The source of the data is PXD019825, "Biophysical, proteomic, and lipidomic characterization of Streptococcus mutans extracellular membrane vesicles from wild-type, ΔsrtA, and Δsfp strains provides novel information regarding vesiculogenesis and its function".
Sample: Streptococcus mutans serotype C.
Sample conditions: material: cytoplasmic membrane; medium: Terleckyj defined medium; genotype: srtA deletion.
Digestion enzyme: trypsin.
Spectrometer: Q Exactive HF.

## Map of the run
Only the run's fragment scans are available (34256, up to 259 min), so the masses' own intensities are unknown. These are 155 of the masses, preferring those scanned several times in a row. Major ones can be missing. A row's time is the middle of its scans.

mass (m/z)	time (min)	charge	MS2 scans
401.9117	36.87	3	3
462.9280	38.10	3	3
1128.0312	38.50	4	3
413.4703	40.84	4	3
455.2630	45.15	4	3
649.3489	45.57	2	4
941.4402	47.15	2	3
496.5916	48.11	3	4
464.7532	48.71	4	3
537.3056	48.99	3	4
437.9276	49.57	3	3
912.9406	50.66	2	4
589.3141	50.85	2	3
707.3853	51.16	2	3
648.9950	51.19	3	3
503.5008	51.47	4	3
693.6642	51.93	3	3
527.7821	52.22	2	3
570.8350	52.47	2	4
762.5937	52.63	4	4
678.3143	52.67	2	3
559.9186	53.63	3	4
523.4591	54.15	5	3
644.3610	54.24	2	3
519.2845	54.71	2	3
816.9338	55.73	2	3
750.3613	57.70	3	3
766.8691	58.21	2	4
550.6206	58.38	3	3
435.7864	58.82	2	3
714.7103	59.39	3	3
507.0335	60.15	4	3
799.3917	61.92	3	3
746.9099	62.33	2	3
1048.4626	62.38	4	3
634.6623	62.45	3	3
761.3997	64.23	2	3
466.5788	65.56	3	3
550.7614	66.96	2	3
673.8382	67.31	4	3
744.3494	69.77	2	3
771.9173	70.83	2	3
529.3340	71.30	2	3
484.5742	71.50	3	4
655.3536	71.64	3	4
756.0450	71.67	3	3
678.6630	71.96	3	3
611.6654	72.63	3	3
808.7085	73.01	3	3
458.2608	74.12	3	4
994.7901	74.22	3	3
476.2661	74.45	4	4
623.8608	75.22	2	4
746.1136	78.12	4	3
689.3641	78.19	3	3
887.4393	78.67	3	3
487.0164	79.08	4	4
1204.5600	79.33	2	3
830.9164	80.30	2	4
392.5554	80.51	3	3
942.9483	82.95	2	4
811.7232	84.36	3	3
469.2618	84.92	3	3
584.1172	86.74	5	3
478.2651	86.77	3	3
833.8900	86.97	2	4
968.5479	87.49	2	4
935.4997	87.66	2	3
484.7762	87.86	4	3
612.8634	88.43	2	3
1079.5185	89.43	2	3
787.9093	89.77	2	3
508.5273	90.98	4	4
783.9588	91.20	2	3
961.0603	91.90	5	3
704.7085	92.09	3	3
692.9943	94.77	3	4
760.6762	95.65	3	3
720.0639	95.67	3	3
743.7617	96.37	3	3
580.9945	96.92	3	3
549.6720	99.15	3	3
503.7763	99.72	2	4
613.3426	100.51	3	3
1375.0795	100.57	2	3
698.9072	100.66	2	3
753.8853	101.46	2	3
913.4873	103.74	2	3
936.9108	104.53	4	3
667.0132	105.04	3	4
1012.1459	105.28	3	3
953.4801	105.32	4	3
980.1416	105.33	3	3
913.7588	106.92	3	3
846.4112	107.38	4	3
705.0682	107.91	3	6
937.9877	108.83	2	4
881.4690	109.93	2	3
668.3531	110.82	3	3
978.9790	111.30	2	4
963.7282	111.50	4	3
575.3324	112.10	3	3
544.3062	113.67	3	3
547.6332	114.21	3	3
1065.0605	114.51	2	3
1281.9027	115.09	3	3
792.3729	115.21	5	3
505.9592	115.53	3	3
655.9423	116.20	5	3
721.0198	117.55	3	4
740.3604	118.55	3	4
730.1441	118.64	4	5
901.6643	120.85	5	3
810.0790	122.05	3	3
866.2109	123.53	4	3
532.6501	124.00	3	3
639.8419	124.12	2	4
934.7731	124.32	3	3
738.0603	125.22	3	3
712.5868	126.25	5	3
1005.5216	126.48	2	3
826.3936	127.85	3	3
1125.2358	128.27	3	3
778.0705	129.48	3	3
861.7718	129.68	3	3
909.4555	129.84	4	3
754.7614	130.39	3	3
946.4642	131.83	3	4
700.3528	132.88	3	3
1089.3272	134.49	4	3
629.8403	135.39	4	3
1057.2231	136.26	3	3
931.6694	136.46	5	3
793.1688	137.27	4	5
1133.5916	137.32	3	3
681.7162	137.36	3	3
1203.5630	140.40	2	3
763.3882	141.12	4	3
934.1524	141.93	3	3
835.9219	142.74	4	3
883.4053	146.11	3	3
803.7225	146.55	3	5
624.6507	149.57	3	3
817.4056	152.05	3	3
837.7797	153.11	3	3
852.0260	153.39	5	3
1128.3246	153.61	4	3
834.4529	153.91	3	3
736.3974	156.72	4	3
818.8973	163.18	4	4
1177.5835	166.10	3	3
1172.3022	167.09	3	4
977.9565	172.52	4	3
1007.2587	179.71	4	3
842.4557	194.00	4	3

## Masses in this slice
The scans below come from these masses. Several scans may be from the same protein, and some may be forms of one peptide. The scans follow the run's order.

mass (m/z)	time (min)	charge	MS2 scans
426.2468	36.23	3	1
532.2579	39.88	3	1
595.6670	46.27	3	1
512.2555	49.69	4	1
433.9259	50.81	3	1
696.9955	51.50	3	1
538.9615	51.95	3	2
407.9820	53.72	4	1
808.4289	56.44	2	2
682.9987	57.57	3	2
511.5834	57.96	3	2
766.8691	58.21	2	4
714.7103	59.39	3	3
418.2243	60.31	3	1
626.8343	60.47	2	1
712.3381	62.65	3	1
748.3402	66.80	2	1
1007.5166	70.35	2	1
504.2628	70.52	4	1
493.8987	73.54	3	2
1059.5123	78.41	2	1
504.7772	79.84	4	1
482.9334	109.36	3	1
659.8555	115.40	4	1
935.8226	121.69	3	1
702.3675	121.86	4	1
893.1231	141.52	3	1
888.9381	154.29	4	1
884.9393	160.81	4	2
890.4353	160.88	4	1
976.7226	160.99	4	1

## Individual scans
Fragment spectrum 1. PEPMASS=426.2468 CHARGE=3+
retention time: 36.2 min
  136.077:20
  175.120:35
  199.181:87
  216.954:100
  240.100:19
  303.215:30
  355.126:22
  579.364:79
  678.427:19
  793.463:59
Interpretation: LIEQDVYIKR (high)
Source protein: Uncharacterized protein (SMU_1644c, Q8DSW4)
What each peak is: 136.077 is imm Y, 175.120 is y1, 199.181 is a2, 303.215 is y2, 579.364 is y4, 678.427 is y5, 793.463 is y6

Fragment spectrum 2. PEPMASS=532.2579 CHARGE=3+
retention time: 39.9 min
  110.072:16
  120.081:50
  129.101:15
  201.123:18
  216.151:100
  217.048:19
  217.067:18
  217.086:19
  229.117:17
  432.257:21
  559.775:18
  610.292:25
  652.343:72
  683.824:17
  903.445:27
Interpretation: IDFTSQNHGYAVSR (fairly high)
Source protein: Carbamoyl phosphate synthase small chain (carA, Q8DUP4)
What each peak is: 110.072 is imm H, 120.081 is imm F, 201.123 is a2, 229.117 is b2, 432.257 is y4, 559.775 is y10^2, 610.292 is y11^2, 652.343 is y6, 683.824 is y12^2, 903.445 is y8

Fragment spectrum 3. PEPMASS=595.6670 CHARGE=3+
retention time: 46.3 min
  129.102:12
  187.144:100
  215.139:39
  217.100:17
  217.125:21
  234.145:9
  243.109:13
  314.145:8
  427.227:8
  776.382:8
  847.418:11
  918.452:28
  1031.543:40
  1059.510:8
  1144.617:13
Interpretation: TLIANQILAANQKGDSK (fairly high)
Source protein: 33 kDa chaperonin (hslO, Q8CWZ3)
What each peak is: 129.102 is y1-H2O, 187.144 is a2, 215.139 is b2, 234.145 is y2, 314.145 is int ANQ, 427.227 is int IANQ, 776.382 is y7, 847.418 is y8, 918.452 is y9, 1031.543 is y10, 1144.617 is y11

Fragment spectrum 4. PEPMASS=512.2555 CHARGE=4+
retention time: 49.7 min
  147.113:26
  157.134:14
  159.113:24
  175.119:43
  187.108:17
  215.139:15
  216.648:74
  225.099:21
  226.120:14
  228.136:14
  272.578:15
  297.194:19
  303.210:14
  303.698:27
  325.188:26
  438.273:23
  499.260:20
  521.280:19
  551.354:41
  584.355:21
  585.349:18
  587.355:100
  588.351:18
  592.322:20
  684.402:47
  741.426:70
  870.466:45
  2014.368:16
Interpretation: SVNGREPSQEELQAAFQR (low)
Source protein: Uncharacterized protein (SMU_1644c, Q8DSW4), if the peptide is right
What each peak is: 159.113 is a2, 175.119 is y1, 187.108 is b2, 521.280 is y4, 592.322 is y5

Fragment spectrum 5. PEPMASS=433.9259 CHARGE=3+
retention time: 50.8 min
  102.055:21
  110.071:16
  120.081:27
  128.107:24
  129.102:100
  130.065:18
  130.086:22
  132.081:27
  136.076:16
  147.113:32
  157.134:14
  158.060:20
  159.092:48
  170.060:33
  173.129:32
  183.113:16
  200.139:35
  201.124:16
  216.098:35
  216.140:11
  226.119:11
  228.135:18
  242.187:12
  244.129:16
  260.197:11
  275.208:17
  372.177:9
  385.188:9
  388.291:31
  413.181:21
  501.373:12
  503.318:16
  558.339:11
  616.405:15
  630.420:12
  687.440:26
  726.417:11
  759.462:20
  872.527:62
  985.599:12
Interpretation: VTNLGQALDKLK (high)
Source protein: 23S rRNA (Guanosine(2251)-2'-O)-methyltransferase RlmB (rlmB, A0AAX1K1R2)
What each peak is: 129.102 is y1-H2O, 130.086 is y1-NH3, 147.113 is y1, 173.129 is a2, 183.113 is b2-H2O, 201.124 is b2, 242.187 is y2-H2O, 260.197 is y2, 388.291 is y3, 503.318 is y4, 616.405 is y5, 687.440 is y6, 872.527 is y8, 985.599 is y9

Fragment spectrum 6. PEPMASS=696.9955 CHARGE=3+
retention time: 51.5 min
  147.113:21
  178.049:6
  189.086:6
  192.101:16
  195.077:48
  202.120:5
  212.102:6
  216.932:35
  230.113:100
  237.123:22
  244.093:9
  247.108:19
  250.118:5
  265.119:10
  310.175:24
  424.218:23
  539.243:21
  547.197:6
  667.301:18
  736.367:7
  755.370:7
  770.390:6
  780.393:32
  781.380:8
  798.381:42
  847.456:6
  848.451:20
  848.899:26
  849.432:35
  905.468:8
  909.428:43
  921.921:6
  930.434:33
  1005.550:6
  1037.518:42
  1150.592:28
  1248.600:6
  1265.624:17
Interpretation: TQYTSDQDLKELQDNYK (high)
Source protein: Uncharacterized protein (SMU_1644c, Q8DSW4)
What each peak is: 147.113 is y1, 189.086 is int TS, 202.120 is a2, 212.102 is b2-H2O, 230.113 is b2, 237.123 is int YT-CO, 244.093 is int DQ, 247.108 is int YT-H2O, 265.119 is int YT, 310.175 is y2, 424.218 is y3, 539.243 is y4, 667.301 is y5, 780.393 is y6, 798.381 is y13^2, 848.899 is y14^2, 909.428 is y7, 921.921 is y15-NH3^2, 930.434 is y15^2, 1037.518 is y8, 1150.592 is y9, 1248.600 is y10-NH3, 1265.624 is y10

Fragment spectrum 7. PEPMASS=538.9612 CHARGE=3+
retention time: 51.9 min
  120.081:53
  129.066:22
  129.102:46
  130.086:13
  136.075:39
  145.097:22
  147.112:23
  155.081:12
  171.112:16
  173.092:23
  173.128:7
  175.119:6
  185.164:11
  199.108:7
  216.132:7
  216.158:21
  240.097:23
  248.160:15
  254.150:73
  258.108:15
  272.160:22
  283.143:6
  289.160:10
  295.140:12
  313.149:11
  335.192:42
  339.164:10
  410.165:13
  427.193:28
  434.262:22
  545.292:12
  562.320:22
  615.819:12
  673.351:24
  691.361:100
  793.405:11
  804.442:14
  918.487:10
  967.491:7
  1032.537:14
Interpretation: ATVLPTNNIEQVSTK (high)
Source protein: Carbamoyl phosphate synthase small chain (carA, Q8DUP4)
What each peak is: 129.102 is y1-H2O, 130.086 is y1-NH3, 145.097 is a2, 147.112 is y1, 155.081 is b2-H2O, 171.112 is int PT-CO, 173.092 is b2, 199.108 is int PT, 240.097 is int EQ-H2O, 248.160 is y2, 254.150 is b3-H2O, 258.108 is int EQ, 272.160 is b3, 295.140 is int PTN-H2O, 313.149 is int PTN, 335.192 is y3, 427.193 is int PTNN, 434.262 is y4, 545.292 is y5-NH3, 562.320 is y5, 615.819 is y11^2, 673.351 is y6-H2O, 691.361 is y6, 804.442 is y7, 918.487 is y8, 1032.537 is y9

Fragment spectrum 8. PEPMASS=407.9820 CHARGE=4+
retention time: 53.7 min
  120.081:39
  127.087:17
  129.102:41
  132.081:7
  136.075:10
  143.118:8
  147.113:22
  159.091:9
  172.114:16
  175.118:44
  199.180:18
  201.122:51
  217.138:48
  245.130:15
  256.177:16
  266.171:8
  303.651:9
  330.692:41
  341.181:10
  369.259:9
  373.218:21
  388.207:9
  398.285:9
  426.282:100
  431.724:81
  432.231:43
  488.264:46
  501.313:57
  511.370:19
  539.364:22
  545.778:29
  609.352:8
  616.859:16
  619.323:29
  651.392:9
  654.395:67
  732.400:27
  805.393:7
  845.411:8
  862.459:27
Interpretation: RVLGLDLSDESLRR (high)
Source protein: Methyltransferase domain-containing protein (SMU_1612c, Q8DSZ1)
What each peak is: 120.081 is b2-NH3^2, 175.118 is y1, 201.122 is int LS, 256.177 is b2, 266.171 is y4^2, 330.692 is y5^2, 369.259 is b3, 388.207 is y6^2, 398.285 is a4, 426.282 is b4, 431.724 is y7^2, 488.264 is y8^2, 511.370 is a5, 539.364 is b5, 545.778 is y9^2, 654.395 is b6, 845.411 is y7-NH3

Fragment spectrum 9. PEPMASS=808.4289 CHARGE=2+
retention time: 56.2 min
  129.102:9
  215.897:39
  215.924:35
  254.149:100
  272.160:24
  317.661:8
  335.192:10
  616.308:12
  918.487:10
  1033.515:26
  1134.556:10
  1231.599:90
Against scan 7, the neutral mass is about 0.98 Da heavier. Recurring here: scan 7's b3, y3 and y8. Moved by the same mass, divided by the ion's charge: scan 7's y9 to 1033.515, y11^2 to 616.308.
Interpretation: ATVLPTN[Deamidated]NIEQVSTK (medium); alternatively ATVLPTNN[Deamidated]IEQVSTK (very low)
Source protein: Carbamoyl phosphate synthase small chain (carA, Q8DUP4)
What each peak is (first sequence): 129.102 is y1-H2O, 254.149 is b3-H2O, 272.160 is b3, 335.192 is y3, 616.308 is y11^2, 918.487 is y8, 1033.515 is y9, 1134.556 is y10, 1231.599 is y11

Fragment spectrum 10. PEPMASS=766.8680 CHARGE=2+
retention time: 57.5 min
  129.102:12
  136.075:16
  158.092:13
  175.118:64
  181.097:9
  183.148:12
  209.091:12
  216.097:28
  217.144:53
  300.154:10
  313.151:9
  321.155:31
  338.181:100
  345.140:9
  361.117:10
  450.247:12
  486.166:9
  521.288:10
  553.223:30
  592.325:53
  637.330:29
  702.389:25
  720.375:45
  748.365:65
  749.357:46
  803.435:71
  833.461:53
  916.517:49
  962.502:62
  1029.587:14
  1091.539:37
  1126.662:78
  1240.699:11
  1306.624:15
Interpretation: EPSQEELQAAFQR (high)
Source protein: Uncharacterized protein (SMU_1644c, Q8DSW4)
What each peak is: 158.092 is y1-NH3, 175.118 is y1, 209.091 is b2-H2O, 313.151 is int PSQ, 345.140 is int SQE, 450.247 is y3, 521.288 is y4, 553.223 is b5-H2O, 592.325 is y5, 720.375 is y6, 833.461 is y7, 962.502 is y8, 1091.539 is y9, 1306.624 is y11
Probable second peptide in the scan: SGM[Oxidation]NPLITNSLVNR, charge 2, m/z 766.40; its peaks: 702.389 is y6, 803.435 is y7, 916.517 is y8, 1240.699 is y11

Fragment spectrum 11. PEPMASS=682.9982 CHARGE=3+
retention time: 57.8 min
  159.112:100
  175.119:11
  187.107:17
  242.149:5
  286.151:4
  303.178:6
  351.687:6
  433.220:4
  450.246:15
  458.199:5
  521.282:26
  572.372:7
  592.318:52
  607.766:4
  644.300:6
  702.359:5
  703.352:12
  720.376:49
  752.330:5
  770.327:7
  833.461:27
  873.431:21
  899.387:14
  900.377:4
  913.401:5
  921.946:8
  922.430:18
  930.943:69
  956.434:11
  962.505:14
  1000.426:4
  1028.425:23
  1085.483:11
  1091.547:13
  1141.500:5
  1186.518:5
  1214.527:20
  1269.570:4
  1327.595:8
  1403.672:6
Compared with scan 10, this peptide measures about 514.25 Da heavier. The peaks in common include scan 10's y1, y3, y4, y5, y6, y7, y8 and y9.
Interpretation: SVN[Deamidated]GREPSQEELQAAFQR (high)
Source protein: Uncharacterized protein (SMU_1644c, Q8DSW4)
What each peak is: 159.112 is a2, 175.119 is y1, 187.107 is b2, 242.149 is int LQ, 286.151 is y2-NH3, 303.178 is y2, 433.220 is y3-NH3, 450.246 is y3, 458.199 is int N[Deamidated]GRE, 521.282 is y4, 592.318 is y5, 607.766 is b11^2, 644.300 is b6, 703.352 is y6-NH3, 720.376 is y6, 833.461 is y7, 873.431 is y15^2, 921.946 is y16-H2O^2, 922.430 is y16-NH3^2, 930.943 is y16^2, 956.434 is b9, 962.505 is y8, 1085.483 is b10, 1091.547 is y9, 1214.527 is b11

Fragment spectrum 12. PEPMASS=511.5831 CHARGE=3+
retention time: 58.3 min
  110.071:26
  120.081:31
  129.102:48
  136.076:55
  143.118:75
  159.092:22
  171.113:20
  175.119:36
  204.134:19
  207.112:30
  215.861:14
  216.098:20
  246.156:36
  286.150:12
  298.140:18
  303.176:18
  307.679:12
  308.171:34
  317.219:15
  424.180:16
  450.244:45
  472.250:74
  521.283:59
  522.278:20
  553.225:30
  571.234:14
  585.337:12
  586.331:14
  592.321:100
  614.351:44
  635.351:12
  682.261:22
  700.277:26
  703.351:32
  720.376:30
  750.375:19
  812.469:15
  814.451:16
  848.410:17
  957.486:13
Same neutral mass as scan 10, in a different charge state. The peaks in common include scan 10's y1, y3, y4, y5 and y6.
Interpretation: EPSQEELQAAFQR (high)
Source protein: Uncharacterized protein (SMU_1644c, Q8DSW4)
What each peak is: 120.081 is imm F, 175.119 is y1, 216.098 is int SQ, 286.150 is y2-NH3, 303.176 is y2, 424.180 is b4-H2O, 450.244 is y3, 521.283 is y4, 553.225 is b5-H2O, 571.234 is b5, 592.321 is y5, 682.261 is b6-H2O, 700.277 is b6, 703.351 is y6-NH3, 720.376 is y6

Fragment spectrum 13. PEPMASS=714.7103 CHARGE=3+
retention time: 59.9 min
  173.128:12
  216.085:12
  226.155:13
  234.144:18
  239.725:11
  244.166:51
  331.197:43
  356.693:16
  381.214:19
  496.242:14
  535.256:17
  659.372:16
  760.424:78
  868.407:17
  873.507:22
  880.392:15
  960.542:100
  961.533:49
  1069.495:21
Interpretation: KLDFAHANDGISLTTQVSPK (fairly high)
Source protein: Formate acetyltransferase (pfl, Q59934)
What each peak is: 226.155 is y2-H2O, 244.166 is y2, 331.197 is y3, 356.693 is b6^2, 535.256 is b10^2, 659.372 is y6, 760.424 is y7, 873.507 is y8, 960.542 is y9, 1069.495 is b10

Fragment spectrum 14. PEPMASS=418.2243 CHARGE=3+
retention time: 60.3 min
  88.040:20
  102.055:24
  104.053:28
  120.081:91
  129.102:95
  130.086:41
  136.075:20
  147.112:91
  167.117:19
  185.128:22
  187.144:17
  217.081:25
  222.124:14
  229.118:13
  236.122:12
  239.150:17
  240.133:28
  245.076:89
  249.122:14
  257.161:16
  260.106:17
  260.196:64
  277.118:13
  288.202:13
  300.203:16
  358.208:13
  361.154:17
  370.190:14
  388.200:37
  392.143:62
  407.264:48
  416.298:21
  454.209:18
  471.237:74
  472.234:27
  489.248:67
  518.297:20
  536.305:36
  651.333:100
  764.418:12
Interpretation: KQMTLDEFLK (high)
Source protein: Carbamoyl phosphate synthase small chain (carA, Q8DUP4)
What each peak is: 88.040 is imm D, 102.055 is imm E, 104.053 is imm M, 120.081 is b2-H2O^2, 129.102 is y1-H2O, 130.086 is y1-NH3, 147.112 is y1, 217.081 is int DE-CO, 229.118 is int LD, 236.122 is b4-H2O^2, 239.150 is b2-H2O, 240.133 is b2-NH3, 245.076 is int DE, 249.122 is int EF-CO, 257.161 is b2, 260.106 is int QM, 260.196 is y2, 277.118 is int EF, 361.154 is int QMT, 370.190 is b3-H2O, 388.200 is b3, 392.143 is int DEF, 407.264 is y3, 471.237 is b4-H2O, 489.248 is b4, 518.297 is y4-H2O, 536.305 is y4, 651.333 is y5, 764.418 is y6

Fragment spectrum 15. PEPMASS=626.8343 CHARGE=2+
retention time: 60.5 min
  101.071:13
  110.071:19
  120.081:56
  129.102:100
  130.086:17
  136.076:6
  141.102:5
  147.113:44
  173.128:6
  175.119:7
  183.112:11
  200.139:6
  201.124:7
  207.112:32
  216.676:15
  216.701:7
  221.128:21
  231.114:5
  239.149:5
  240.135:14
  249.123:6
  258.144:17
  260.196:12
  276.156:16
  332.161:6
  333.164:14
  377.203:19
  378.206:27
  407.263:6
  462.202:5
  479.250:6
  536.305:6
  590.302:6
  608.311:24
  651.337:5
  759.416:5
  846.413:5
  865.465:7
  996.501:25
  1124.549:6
The same neutral mass as scan 14, in a different charge state and at about the same time. The peaks in common include scan 14's y1, y2, y3, y4 and y5.
Interpretation: KQMTLDEFLK (high)
Source protein: Carbamoyl phosphate synthase small chain (carA, Q8DUP4)
What each peak is: 101.071 is imm Q, 120.081 is imm F, 129.102 is y1-H2O, 130.086 is y1-NH3, 147.113 is y1, 239.149 is b2-H2O, 240.135 is b2-NH3, 260.196 is y2, 407.263 is y3, 536.305 is y4, 651.337 is y5, 846.413 is b7, 865.465 is y7, 996.501 is y8, 1124.549 is y9

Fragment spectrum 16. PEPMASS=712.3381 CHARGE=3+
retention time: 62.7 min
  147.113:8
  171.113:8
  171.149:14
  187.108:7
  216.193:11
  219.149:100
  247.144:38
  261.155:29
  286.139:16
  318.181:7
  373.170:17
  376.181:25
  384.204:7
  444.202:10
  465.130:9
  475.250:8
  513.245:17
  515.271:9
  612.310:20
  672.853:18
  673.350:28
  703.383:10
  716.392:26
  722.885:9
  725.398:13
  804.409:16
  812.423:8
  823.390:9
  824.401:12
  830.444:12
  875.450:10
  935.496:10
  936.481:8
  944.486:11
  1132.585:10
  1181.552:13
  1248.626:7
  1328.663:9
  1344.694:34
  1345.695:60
Interpretation: VFHEVLSM[Oxidation]DDAATDLVN[Deamidated]NK (fairly high)
Source protein: Formate acetyltransferase (pfl, Q59934)
What each peak is: 147.113 is y1, 219.149 is a2, 247.144 is b2, 261.155 is y2, 376.181 is y3, 384.204 is b3, 465.130 is int SM[Oxidation]DD, 475.250 is y4, 513.245 is b4, 612.310 is b5, 725.398 is b6, 804.409 is y7, 812.423 is b7, 875.450 is y8

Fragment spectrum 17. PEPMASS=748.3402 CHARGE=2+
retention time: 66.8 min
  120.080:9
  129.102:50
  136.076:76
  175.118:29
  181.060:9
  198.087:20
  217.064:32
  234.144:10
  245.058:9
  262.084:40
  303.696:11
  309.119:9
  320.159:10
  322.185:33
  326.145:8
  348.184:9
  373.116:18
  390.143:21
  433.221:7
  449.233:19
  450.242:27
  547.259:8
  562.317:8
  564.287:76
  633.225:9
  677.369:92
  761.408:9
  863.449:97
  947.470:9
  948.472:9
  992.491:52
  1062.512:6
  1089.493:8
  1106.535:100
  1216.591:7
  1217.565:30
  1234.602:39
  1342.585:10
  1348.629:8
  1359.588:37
Interpretation: M[Oxidation]NQNEWLNQFR (high)
Source protein: Uncharacterized protein (SMU_1644c, Q8DSW4)
What each peak is: 120.080 is imm F, 175.118 is y1, 198.087 is b2-CH4SO, 245.058 is b2-NH3, 262.084 is b2, 322.185 is y2, 326.145 is b3-CH4SO, 373.116 is b3-NH3, 390.143 is b3, 433.221 is y3-NH3, 450.242 is y3, 547.259 is y4-NH3, 564.287 is y4, 633.225 is b5, 677.369 is y5, 863.449 is y6, 992.491 is y7, 1106.535 is y8, 1216.591 is y9-H2O, 1217.565 is y9-NH3, 1234.602 is y9, 1348.629 is y10

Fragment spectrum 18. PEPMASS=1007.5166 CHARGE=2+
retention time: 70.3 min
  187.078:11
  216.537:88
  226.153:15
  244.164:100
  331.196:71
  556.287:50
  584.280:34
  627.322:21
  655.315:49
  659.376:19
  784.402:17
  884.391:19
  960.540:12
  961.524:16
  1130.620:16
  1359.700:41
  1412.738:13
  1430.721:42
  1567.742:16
Compared with scan 13, the neutral mass is about 128.09 Da lighter. Shared peaks include that scan's y2, y3, y6 and y9.
Interpretation: LDFAHANDGISLTTQVSPK (fairly high)
Source protein: Formate acetyltransferase (pfl, Q59934)
What each peak is: 226.153 is y2-H2O, 244.164 is y2, 331.196 is y3, 556.287 is a5, 584.280 is b5, 627.322 is a6, 655.315 is b6, 659.376 is y6, 784.402 is y15^2, 884.391 is b8, 960.540 is y9, 1130.620 is y11, 1359.700 is y13, 1412.738 is y14-H2O, 1430.721 is y14, 1567.742 is b15-NH3

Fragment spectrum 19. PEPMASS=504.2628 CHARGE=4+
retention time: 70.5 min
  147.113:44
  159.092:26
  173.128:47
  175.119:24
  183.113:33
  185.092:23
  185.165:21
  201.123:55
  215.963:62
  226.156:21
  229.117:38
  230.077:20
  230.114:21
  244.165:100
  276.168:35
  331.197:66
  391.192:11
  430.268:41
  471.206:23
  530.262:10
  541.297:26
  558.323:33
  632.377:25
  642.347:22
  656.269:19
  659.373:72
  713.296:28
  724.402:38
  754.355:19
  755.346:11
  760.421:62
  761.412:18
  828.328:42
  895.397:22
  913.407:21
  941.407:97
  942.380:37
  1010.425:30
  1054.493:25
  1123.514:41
The same neutral mass as scan 18, at another charge and at about the same time. Recurring here: that scan's y2, y3 and y6.
Interpretation: LDFAHANDGISLTTQVSPK (high)
Source protein: Formate acetyltransferase (pfl, Q59934)
What each peak is: 147.113 is y1, 185.092 is int SP, 201.123 is a2, 226.156 is y2-H2O, 229.117 is b2, 230.077 is int ND, 230.114 is int TQ, 244.165 is y2, 331.197 is y3, 430.268 is y4, 471.206 is b9^2, 541.297 is y5-NH3, 558.323 is y5, 642.347 is y6-NH3, 659.373 is y6, 760.421 is y7, 941.407 is b9, 1054.493 is b10, 1123.514 is b11-H2O

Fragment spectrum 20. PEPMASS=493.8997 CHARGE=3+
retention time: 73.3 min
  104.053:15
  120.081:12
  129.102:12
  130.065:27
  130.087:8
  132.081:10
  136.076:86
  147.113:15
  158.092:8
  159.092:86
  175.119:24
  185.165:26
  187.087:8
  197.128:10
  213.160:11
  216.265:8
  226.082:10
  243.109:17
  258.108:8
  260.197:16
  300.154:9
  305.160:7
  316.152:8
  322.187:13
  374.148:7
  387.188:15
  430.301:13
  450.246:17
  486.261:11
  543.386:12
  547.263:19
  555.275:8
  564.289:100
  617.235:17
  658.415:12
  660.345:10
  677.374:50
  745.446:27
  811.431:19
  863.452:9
Against scan 17, the neutral mass is about 15.99 Da lighter. The peaks in common include scan 17's y1, y2, y3, y4, y5 and y6. Moved by the same mass: that scan's b3 to 374.148, b5 to 617.235.
Interpretation: MNQNEWLNQFR (high)
Source protein: Uncharacterized protein (SMU_1644c, Q8DSW4)
What each peak is: 104.053 is imm M, 120.081 is imm F, 158.092 is y1-NH3, 159.092 is imm W, 175.119 is y1, 243.109 is int NQ, 305.160 is y2-NH3, 322.187 is y2, 374.148 is b3, 450.246 is y3, 547.263 is y4-NH3, 564.289 is y4, 617.235 is b5, 660.345 is y5-NH3, 677.374 is y5, 863.452 is y6
Probable second peptide in the scan: LVGSDTYSDLAVIK, charge 3, m/z 494.27; its peaks: 147.113 is y1, 213.160 is b2, 260.197 is y2, 430.301 is y4, 543.386 is y5, 658.415 is y6, 745.446 is y7

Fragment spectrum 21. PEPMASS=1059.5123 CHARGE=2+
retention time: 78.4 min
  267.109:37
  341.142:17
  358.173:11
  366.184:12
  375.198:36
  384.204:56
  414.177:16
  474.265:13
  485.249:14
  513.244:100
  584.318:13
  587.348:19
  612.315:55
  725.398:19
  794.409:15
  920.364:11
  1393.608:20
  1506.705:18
Compared with scan 16, the neutral mass is about 16.98 Da lighter. Shared peaks include that scan's b3, b4, b5 and b6.
Interpretation: VFHEVLSMDDAATDLVNNK (fairly high)
Source protein: Formate acetyltransferase (pfl, Q59934)
What each peak is: 267.109 is int HE, 358.173 is y3-NH3, 375.198 is y3, 384.204 is b3, 414.177 is int FHE, 474.265 is y4, 485.249 is a4, 513.244 is b4, 584.318 is a5, 587.348 is y5, 612.315 is b5, 725.398 is b6, 794.409 is b7-H2O, 1393.608 is y13, 1506.705 is y14

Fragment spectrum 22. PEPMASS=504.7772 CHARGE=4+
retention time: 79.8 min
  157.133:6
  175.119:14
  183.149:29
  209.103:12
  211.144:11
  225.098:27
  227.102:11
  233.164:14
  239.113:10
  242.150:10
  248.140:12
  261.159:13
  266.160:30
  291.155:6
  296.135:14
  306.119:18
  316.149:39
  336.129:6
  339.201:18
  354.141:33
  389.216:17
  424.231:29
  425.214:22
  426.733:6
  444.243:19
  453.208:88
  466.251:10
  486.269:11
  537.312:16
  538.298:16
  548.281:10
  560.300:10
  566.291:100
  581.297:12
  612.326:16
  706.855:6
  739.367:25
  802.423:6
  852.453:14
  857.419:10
Interpretation: HSEVLPLQFLISAHKPEA (high)
Source protein: Methyltransferase domain-containing protein (SMU_1612c, Q8DSZ1)
What each peak is: 183.149 is int LP-CO, 209.103 is int AH, 211.144 is int LP, 225.098 is b2, 227.102 is int PE, 233.164 is int FL-CO, 242.150 is int LQ, 261.159 is int FL, 266.160 is int HK, 291.155 is y5^2, 296.135 is int SAH, 316.149 is y3, 336.129 is b3-H2O, 339.201 is int PLQ, 354.141 is b3, 389.216 is int LQF, 424.231 is int SAHK, 425.214 is a4, 426.733 is y8^2, 444.243 is y4, 453.208 is b4, 486.269 is int PLQF, 538.298 is a5, 548.281 is b5-H2O, 566.291 is b5, 581.297 is y5, 612.326 is y11-NH3^2, 739.367 is y7, 852.453 is y8

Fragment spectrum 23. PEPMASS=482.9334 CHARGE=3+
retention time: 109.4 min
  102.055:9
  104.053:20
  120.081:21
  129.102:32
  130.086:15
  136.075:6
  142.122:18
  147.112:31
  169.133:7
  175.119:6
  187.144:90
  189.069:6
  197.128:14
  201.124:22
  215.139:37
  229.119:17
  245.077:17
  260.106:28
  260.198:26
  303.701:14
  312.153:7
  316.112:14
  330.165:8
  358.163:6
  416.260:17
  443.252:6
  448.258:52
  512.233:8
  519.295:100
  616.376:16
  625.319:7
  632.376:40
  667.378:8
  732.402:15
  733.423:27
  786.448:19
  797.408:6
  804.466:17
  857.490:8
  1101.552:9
Interpretation: LTLDEAATLAGMLK (high)
Source protein: Penicillin-binding protein PBP2A (pbp2a, A0AAX1K1Z5)
What each peak is: 102.055 is imm E, 104.053 is imm M, 129.102 is y1-H2O, 130.086 is y1-NH3, 147.112 is y1, 187.144 is a2, 189.069 is int GM, 197.128 is b2-H2O, 201.124 is int LD-CO, 215.139 is b2, 229.119 is int LD, 245.077 is int DE, 260.106 is int AGM, 260.198 is y2, 312.153 is int TLD-H2O, 316.112 is int DEA, 330.165 is int TLD, 358.163 is int LDE, 443.252 is b4, 448.258 is y4, 519.295 is y5, 625.319 is b6-H2O, 632.376 is y6, 733.423 is y7, 786.448 is y8-H2O, 797.408 is b8-H2O, 804.466 is y8, 857.490 is y9-H2O, 1101.552 is y11-H2O

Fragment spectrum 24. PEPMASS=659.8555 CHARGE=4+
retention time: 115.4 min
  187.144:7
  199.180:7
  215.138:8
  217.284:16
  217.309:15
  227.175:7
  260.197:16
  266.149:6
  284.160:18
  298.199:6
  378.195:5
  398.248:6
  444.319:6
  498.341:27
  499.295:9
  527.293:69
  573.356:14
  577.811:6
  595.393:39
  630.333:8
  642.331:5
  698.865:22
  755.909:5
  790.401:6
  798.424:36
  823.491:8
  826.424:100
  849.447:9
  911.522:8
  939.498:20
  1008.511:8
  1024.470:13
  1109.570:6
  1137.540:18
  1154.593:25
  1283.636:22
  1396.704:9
Interpretation: RIQEMPAISTLLESEDHIEALLK (high)
Source protein: 33 kDa chaperonin (hslO, Q8CWZ3)
What each peak is: 187.144 is y3^2, 199.180 is int LL-CO, 215.138 is int TL, 227.175 is int LL, 260.197 is y2, 378.195 is b6^2, 398.248 is b3, 444.319 is y4, 499.295 is a4, 527.293 is b4, 573.356 is y5, 577.811 is y10^2, 642.331 is y11^2, 698.865 is y12^2, 798.424 is a7, 823.491 is y7, 826.424 is b7, 849.447 is y15^2, 939.498 is b8, 1008.511 is b9-H2O, 1109.570 is b10-H2O, 1154.593 is y10, 1283.636 is y11, 1396.704 is y12

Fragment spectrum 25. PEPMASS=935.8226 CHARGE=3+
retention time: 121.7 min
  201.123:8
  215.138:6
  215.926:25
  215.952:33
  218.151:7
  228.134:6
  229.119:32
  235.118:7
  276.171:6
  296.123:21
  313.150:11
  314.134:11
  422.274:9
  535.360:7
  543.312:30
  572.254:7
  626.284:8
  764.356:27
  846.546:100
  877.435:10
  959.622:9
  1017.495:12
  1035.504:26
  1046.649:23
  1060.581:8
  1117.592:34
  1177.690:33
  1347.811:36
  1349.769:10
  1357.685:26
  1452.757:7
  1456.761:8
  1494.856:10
Interpretation: LDVDENPNTAQNFGIMSIPTLLFKK (fairly high)
Source protein: Thioredoxin (trxA, A0AAX1K2Q5)
What each peak is: 201.123 is a2, 215.138 is int TL, 229.119 is b2, 276.171 is int FK, 313.150 is int PNT, 422.274 is y3, 535.360 is y4, 572.254 is b5, 626.284 is int PNTAQN, 846.546 is y7, 959.622 is y8, 1046.649 is y9, 1060.581 is y19^2, 1117.592 is y20^2, 1177.690 is y10, 1347.811 is y12, 1494.856 is y13

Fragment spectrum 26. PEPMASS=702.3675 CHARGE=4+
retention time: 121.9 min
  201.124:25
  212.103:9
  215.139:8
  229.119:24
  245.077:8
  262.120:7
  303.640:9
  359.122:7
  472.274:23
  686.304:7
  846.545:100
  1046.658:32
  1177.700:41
Interpretation: LDVDENPNTAQNFGIMSIPTLLFKK via the M+1 peak (low)
Source protein: Thioredoxin (trxA, A0AAX1K2Q5), if the peptide is right
What each peak is: 201.124 is a2, 212.103 is int NP, 215.139 is int TL, 229.119 is b2, 245.077 is int DE, 262.120 is int NF, 359.122 is int DEN, 686.304 is b6, 846.545 is y7, 1046.658 is y9, 1177.700 is y10

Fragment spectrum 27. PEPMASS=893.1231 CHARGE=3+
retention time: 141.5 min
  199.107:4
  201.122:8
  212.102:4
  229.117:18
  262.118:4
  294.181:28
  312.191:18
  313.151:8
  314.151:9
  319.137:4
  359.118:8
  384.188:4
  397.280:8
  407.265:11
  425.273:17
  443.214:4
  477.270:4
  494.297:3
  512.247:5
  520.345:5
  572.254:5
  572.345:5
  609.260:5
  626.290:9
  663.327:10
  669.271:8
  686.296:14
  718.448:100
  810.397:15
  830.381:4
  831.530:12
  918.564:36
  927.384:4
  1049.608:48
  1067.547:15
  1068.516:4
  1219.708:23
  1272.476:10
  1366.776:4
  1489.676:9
Against scan 25, the neutral mass is about 128.10 Da lighter. Recurring here: that scan's b2 and b5. Moved by the same mass: that scan's y3 to 294.181 (y2 here), y4 to 407.265 (y3 here), y7 to 718.448 (y6 here), y8 to 831.530 (y7 here), y9 to 918.564 (y8 here).
Interpretation: LDVDENPNTAQNFGIMSIPTLLFK (high)
Source protein: Thioredoxin (trxA, A0AAX1K2Q5)
What each peak is: 199.107 is int PT, 201.122 is a2, 212.102 is int NP, 229.117 is b2, 262.118 is int NF, 294.181 is y2, 312.191 is int IPT, 313.151 is int PNT, 319.137 is int NFG, 359.118 is int DEN, 384.188 is int PNTA, 407.265 is y3, 425.273 is int IPTL, 443.214 is b4, 512.247 is int PNTAQ, 520.345 is y4, 572.254 is b5, 572.345 is int PTLLF, 626.290 is int PNTAQN, 669.271 is b6-NH3, 686.296 is b6, 718.448 is y6, 831.530 is y7, 918.564 is y8, 1049.608 is y9, 1219.708 is y11, 1366.776 is y12

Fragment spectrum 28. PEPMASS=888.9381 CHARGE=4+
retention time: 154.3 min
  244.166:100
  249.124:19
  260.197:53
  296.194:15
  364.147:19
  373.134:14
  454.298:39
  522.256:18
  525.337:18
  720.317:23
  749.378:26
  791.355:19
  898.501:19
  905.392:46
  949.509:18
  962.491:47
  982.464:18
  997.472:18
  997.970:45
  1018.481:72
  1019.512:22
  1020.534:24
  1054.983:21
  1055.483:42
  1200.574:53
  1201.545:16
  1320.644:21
Interpretation: TFDEQVANLVTILDGYFEGGGQHVNLNVM[Oxidation]DLK (fairly high)
Source protein: Formate acetyltransferase (pfl, Q59934)
What each peak is: 249.124 is b2, 260.197 is y2, 364.147 is b3, 373.134 is int DEQ, 522.256 is y4, 720.317 is b6, 749.378 is y14^2, 791.355 is b7, 898.501 is y8-CH4SO, 905.392 is b8, 962.491 is y8, 997.472 is y18^2, 1018.481 is b9, 1054.983 is y19^2, 1055.483 is y19^2 iso1, 1200.574 is b11-H2O

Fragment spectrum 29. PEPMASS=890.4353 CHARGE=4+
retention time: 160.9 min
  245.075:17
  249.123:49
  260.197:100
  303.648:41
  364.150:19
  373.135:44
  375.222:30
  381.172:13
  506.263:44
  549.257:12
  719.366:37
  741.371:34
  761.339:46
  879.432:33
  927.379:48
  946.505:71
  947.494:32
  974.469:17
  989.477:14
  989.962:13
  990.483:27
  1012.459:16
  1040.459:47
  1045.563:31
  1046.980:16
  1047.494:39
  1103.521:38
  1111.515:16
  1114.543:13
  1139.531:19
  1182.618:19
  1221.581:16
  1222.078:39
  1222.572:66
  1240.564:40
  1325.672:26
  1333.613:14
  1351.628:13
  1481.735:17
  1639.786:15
Compared with scan 28, this peptide measures about 5.99 Da heavier. Shared peaks include that scan's b2, b3 and y2.
Interpretation: TFDEQVANLVTILDGYFEGGGQHVNLNVMDLK and a sodium ion in place of a proton (+21.982 Da), position not fixed by the fragments (fairly high)
Source protein: Formate acetyltransferase (pfl, Q59934)
What each peak is: 249.123 is b2, 260.197 is y2, 364.150 is b3, 375.222 is y3, 506.263 is y4, 719.366 is y6, 741.371 is y14^2, 879.432 is y16^2, 927.379 is b8, 946.505 is y8, 989.477 is y18^2, 1012.459 is a9, 1040.459 is b9, 1045.563 is y9, 1046.980 is y19^2, 1103.521 is y20^2, 1139.531 is b10, 1182.618 is y10, 1222.572 is b11-H2O, 1240.564 is b11, 1481.735 is y14

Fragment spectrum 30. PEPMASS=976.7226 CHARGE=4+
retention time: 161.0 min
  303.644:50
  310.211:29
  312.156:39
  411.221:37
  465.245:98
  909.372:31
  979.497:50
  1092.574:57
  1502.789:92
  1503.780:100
Interpretation: TGTTETNFDSNLASDQWVIGYTPDVVISQWLGFNK (low)
Source protein: Penicillin-binding protein PBP2A (pbp2a, A0AAX1K1Z5), if the peptide is right
What each peak is: 312.156 is int PDV, 411.221 is int PDVV, 465.245 is y4, 979.497 is y8, 1092.574 is y9, 1502.789 is y13, 1503.780 is y13 iso1

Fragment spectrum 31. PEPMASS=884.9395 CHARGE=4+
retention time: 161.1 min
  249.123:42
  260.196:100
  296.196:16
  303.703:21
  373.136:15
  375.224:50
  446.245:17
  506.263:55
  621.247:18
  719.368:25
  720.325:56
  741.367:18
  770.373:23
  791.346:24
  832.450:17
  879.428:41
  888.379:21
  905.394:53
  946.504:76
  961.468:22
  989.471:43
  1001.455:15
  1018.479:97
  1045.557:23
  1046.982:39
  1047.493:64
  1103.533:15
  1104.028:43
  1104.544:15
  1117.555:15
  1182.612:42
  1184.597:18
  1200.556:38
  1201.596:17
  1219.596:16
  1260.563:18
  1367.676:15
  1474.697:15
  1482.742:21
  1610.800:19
Against scan 28, the neutral mass is about 15.99 Da lighter. Recurring here: that scan's b2, b6, b7, b8, b9 and y2. Moved by the same mass, divided by the ion's charge: that scan's y4 to 506.263, y8 to 946.504, y14^2 to 741.367, y18^2 to 989.471, y19^2 to 1046.982.
Interpretation: TFDEQVANLVTILDGYFEGGGQHVNLNVMDLK (high)
Source protein: Formate acetyltransferase (pfl, Q59934)
What each peak is: 249.123 is b2, 260.196 is y2, 375.224 is y3, 506.263 is y4, 621.247 is b5, 719.368 is y6, 720.325 is b6, 741.367 is y14^2, 791.346 is b7, 832.450 is y7, 879.428 is y16^2, 888.379 is b8-NH3, 905.394 is b8, 946.504 is y8, 989.471 is y18^2, 1001.455 is b9-NH3, 1018.479 is b9, 1045.557 is y9, 1046.982 is y19^2, 1103.533 is y20^2, 1117.555 is b10, 1182.612 is y10, 1201.596 is b11-NH3, 1367.676 is y12, 1610.800 is y15

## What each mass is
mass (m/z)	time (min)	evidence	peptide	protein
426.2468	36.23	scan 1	LIEQDVYIKR	Uncharacterized protein (Q8DSW4)
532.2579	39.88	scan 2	IDFTSQNHGYAVSR	carA
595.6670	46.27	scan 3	TLIANQILAANQKGDSK	hslO
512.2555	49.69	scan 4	SVNGREPSQEELQAAFQR (uncertain)	Uncharacterized protein (Q8DSW4), if the peptide is right
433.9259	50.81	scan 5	VTNLGQALDKLK	rlmB
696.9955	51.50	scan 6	TQYTSDQDLKELQDNYK	Uncharacterized protein (Q8DSW4)
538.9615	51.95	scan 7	ATVLPTNNIEQVSTK	carA
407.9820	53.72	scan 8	RVLGLDLSDESLRR	Methyltransferase domain-containing protein (Q8DSZ1)
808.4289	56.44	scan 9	ATVLPTN[Deamidated]NIEQVSTK (site uncertain)	carA
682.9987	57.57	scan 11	SVN[Deamidated]GREPSQEELQAAFQR	Uncharacterized protein (Q8DSW4)
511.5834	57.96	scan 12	EPSQEELQAAFQR	Uncharacterized protein (Q8DSW4)
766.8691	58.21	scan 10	EPSQEELQAAFQR	Uncharacterized protein (Q8DSW4)
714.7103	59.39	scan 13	KLDFAHANDGISLTTQVSPK	pfl
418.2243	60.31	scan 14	KQMTLDEFLK	carA
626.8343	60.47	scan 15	KQMTLDEFLK	carA
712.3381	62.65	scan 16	VFHEVLSM[Oxidation]DDAATDLVN[Deamidated]NK	pfl
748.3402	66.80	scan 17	M[Oxidation]NQNEWLNQFR	Uncharacterized protein (Q8DSW4)
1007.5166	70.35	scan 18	LDFAHANDGISLTTQVSPK	pfl
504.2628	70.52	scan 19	LDFAHANDGISLTTQVSPK	pfl
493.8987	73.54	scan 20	MNQNEWLNQFR	Uncharacterized protein (Q8DSW4)
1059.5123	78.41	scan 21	VFHEVLSMDDAATDLVNNK	pfl
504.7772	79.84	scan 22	HSEVLPLQFLISAHKPEA	Methyltransferase domain-containing protein (Q8DSZ1)
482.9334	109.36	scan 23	LTLDEAATLAGMLK	pbp2a
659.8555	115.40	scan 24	RIQEMPAISTLLESEDHIEALLK	hslO
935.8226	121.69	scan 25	LDVDENPNTAQNFGIMSIPTLLFKK	trxA
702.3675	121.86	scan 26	LDVDENPNTAQNFGIMSIPTLLFKK via the M+1 peak (uncertain)	trxA, if the peptide is right
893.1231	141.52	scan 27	LDVDENPNTAQNFGIMSIPTLLFK	trxA
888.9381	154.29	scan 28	TFDEQVANLVTILDGYFEGGGQHVNLNVM[Oxidation]DLK	pfl
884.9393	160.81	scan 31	TFDEQVANLVTILDGYFEGGGQHVNLNVMDLK	pfl
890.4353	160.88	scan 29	TFDEQVANLVTILDGYFEGGGQHVNLNVMDLK plus a sodium ion in place of a proton (+21.982 Da), site not determined	pfl
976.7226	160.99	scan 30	TGTTETNFDSNLASDQWVIGYTPDVVISQWLGFNK (uncertain)	pbp2a, if the peptide is right

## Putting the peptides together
- Scans 1, 6, 10, 11, 12, 17 and 20: 5 peptides of Uncharacterized protein (SMU_1644c, Q8DSW4). These scans cover residues 1-29, 180-196 and 227-236 of its 267 residues. Scan 4 may belong here too.
- Scans 2, 7, 9, 14 and 15: 3 peptides of Carbamoyl phosphate synthase small chain (carA, Q8DUP4). These scans cover residues 93-102, 147-161 and 283-296 of its 362 residues.
- Scans 3 and 24: 2 peptides of 33 kDa chaperonin (hslO, Q8CWZ3). These scans cover residues 45-61 and 193-215 of its 290 residues.
- Scans 8 and 22: 2 peptides of Methyltransferase domain-containing protein (SMU_1612c, Q8DSZ1). These scans cover residues 77-90 and 261-278 of its 278 residues.
- Scans 13, 16, 18, 19, 21, 28, 29 and 31: 4 peptides of Formate acetyltransferase (pfl, Q59934). These scans cover residues 664-683, 688-719 and 757-775 of its 775 residues.
- Scans 25 and 27: 2 peptides of Thioredoxin (trxA, A0AAX1K2Q5). These scans cover residues 55-79 of its 104 residues. Scan 26 may belong here too.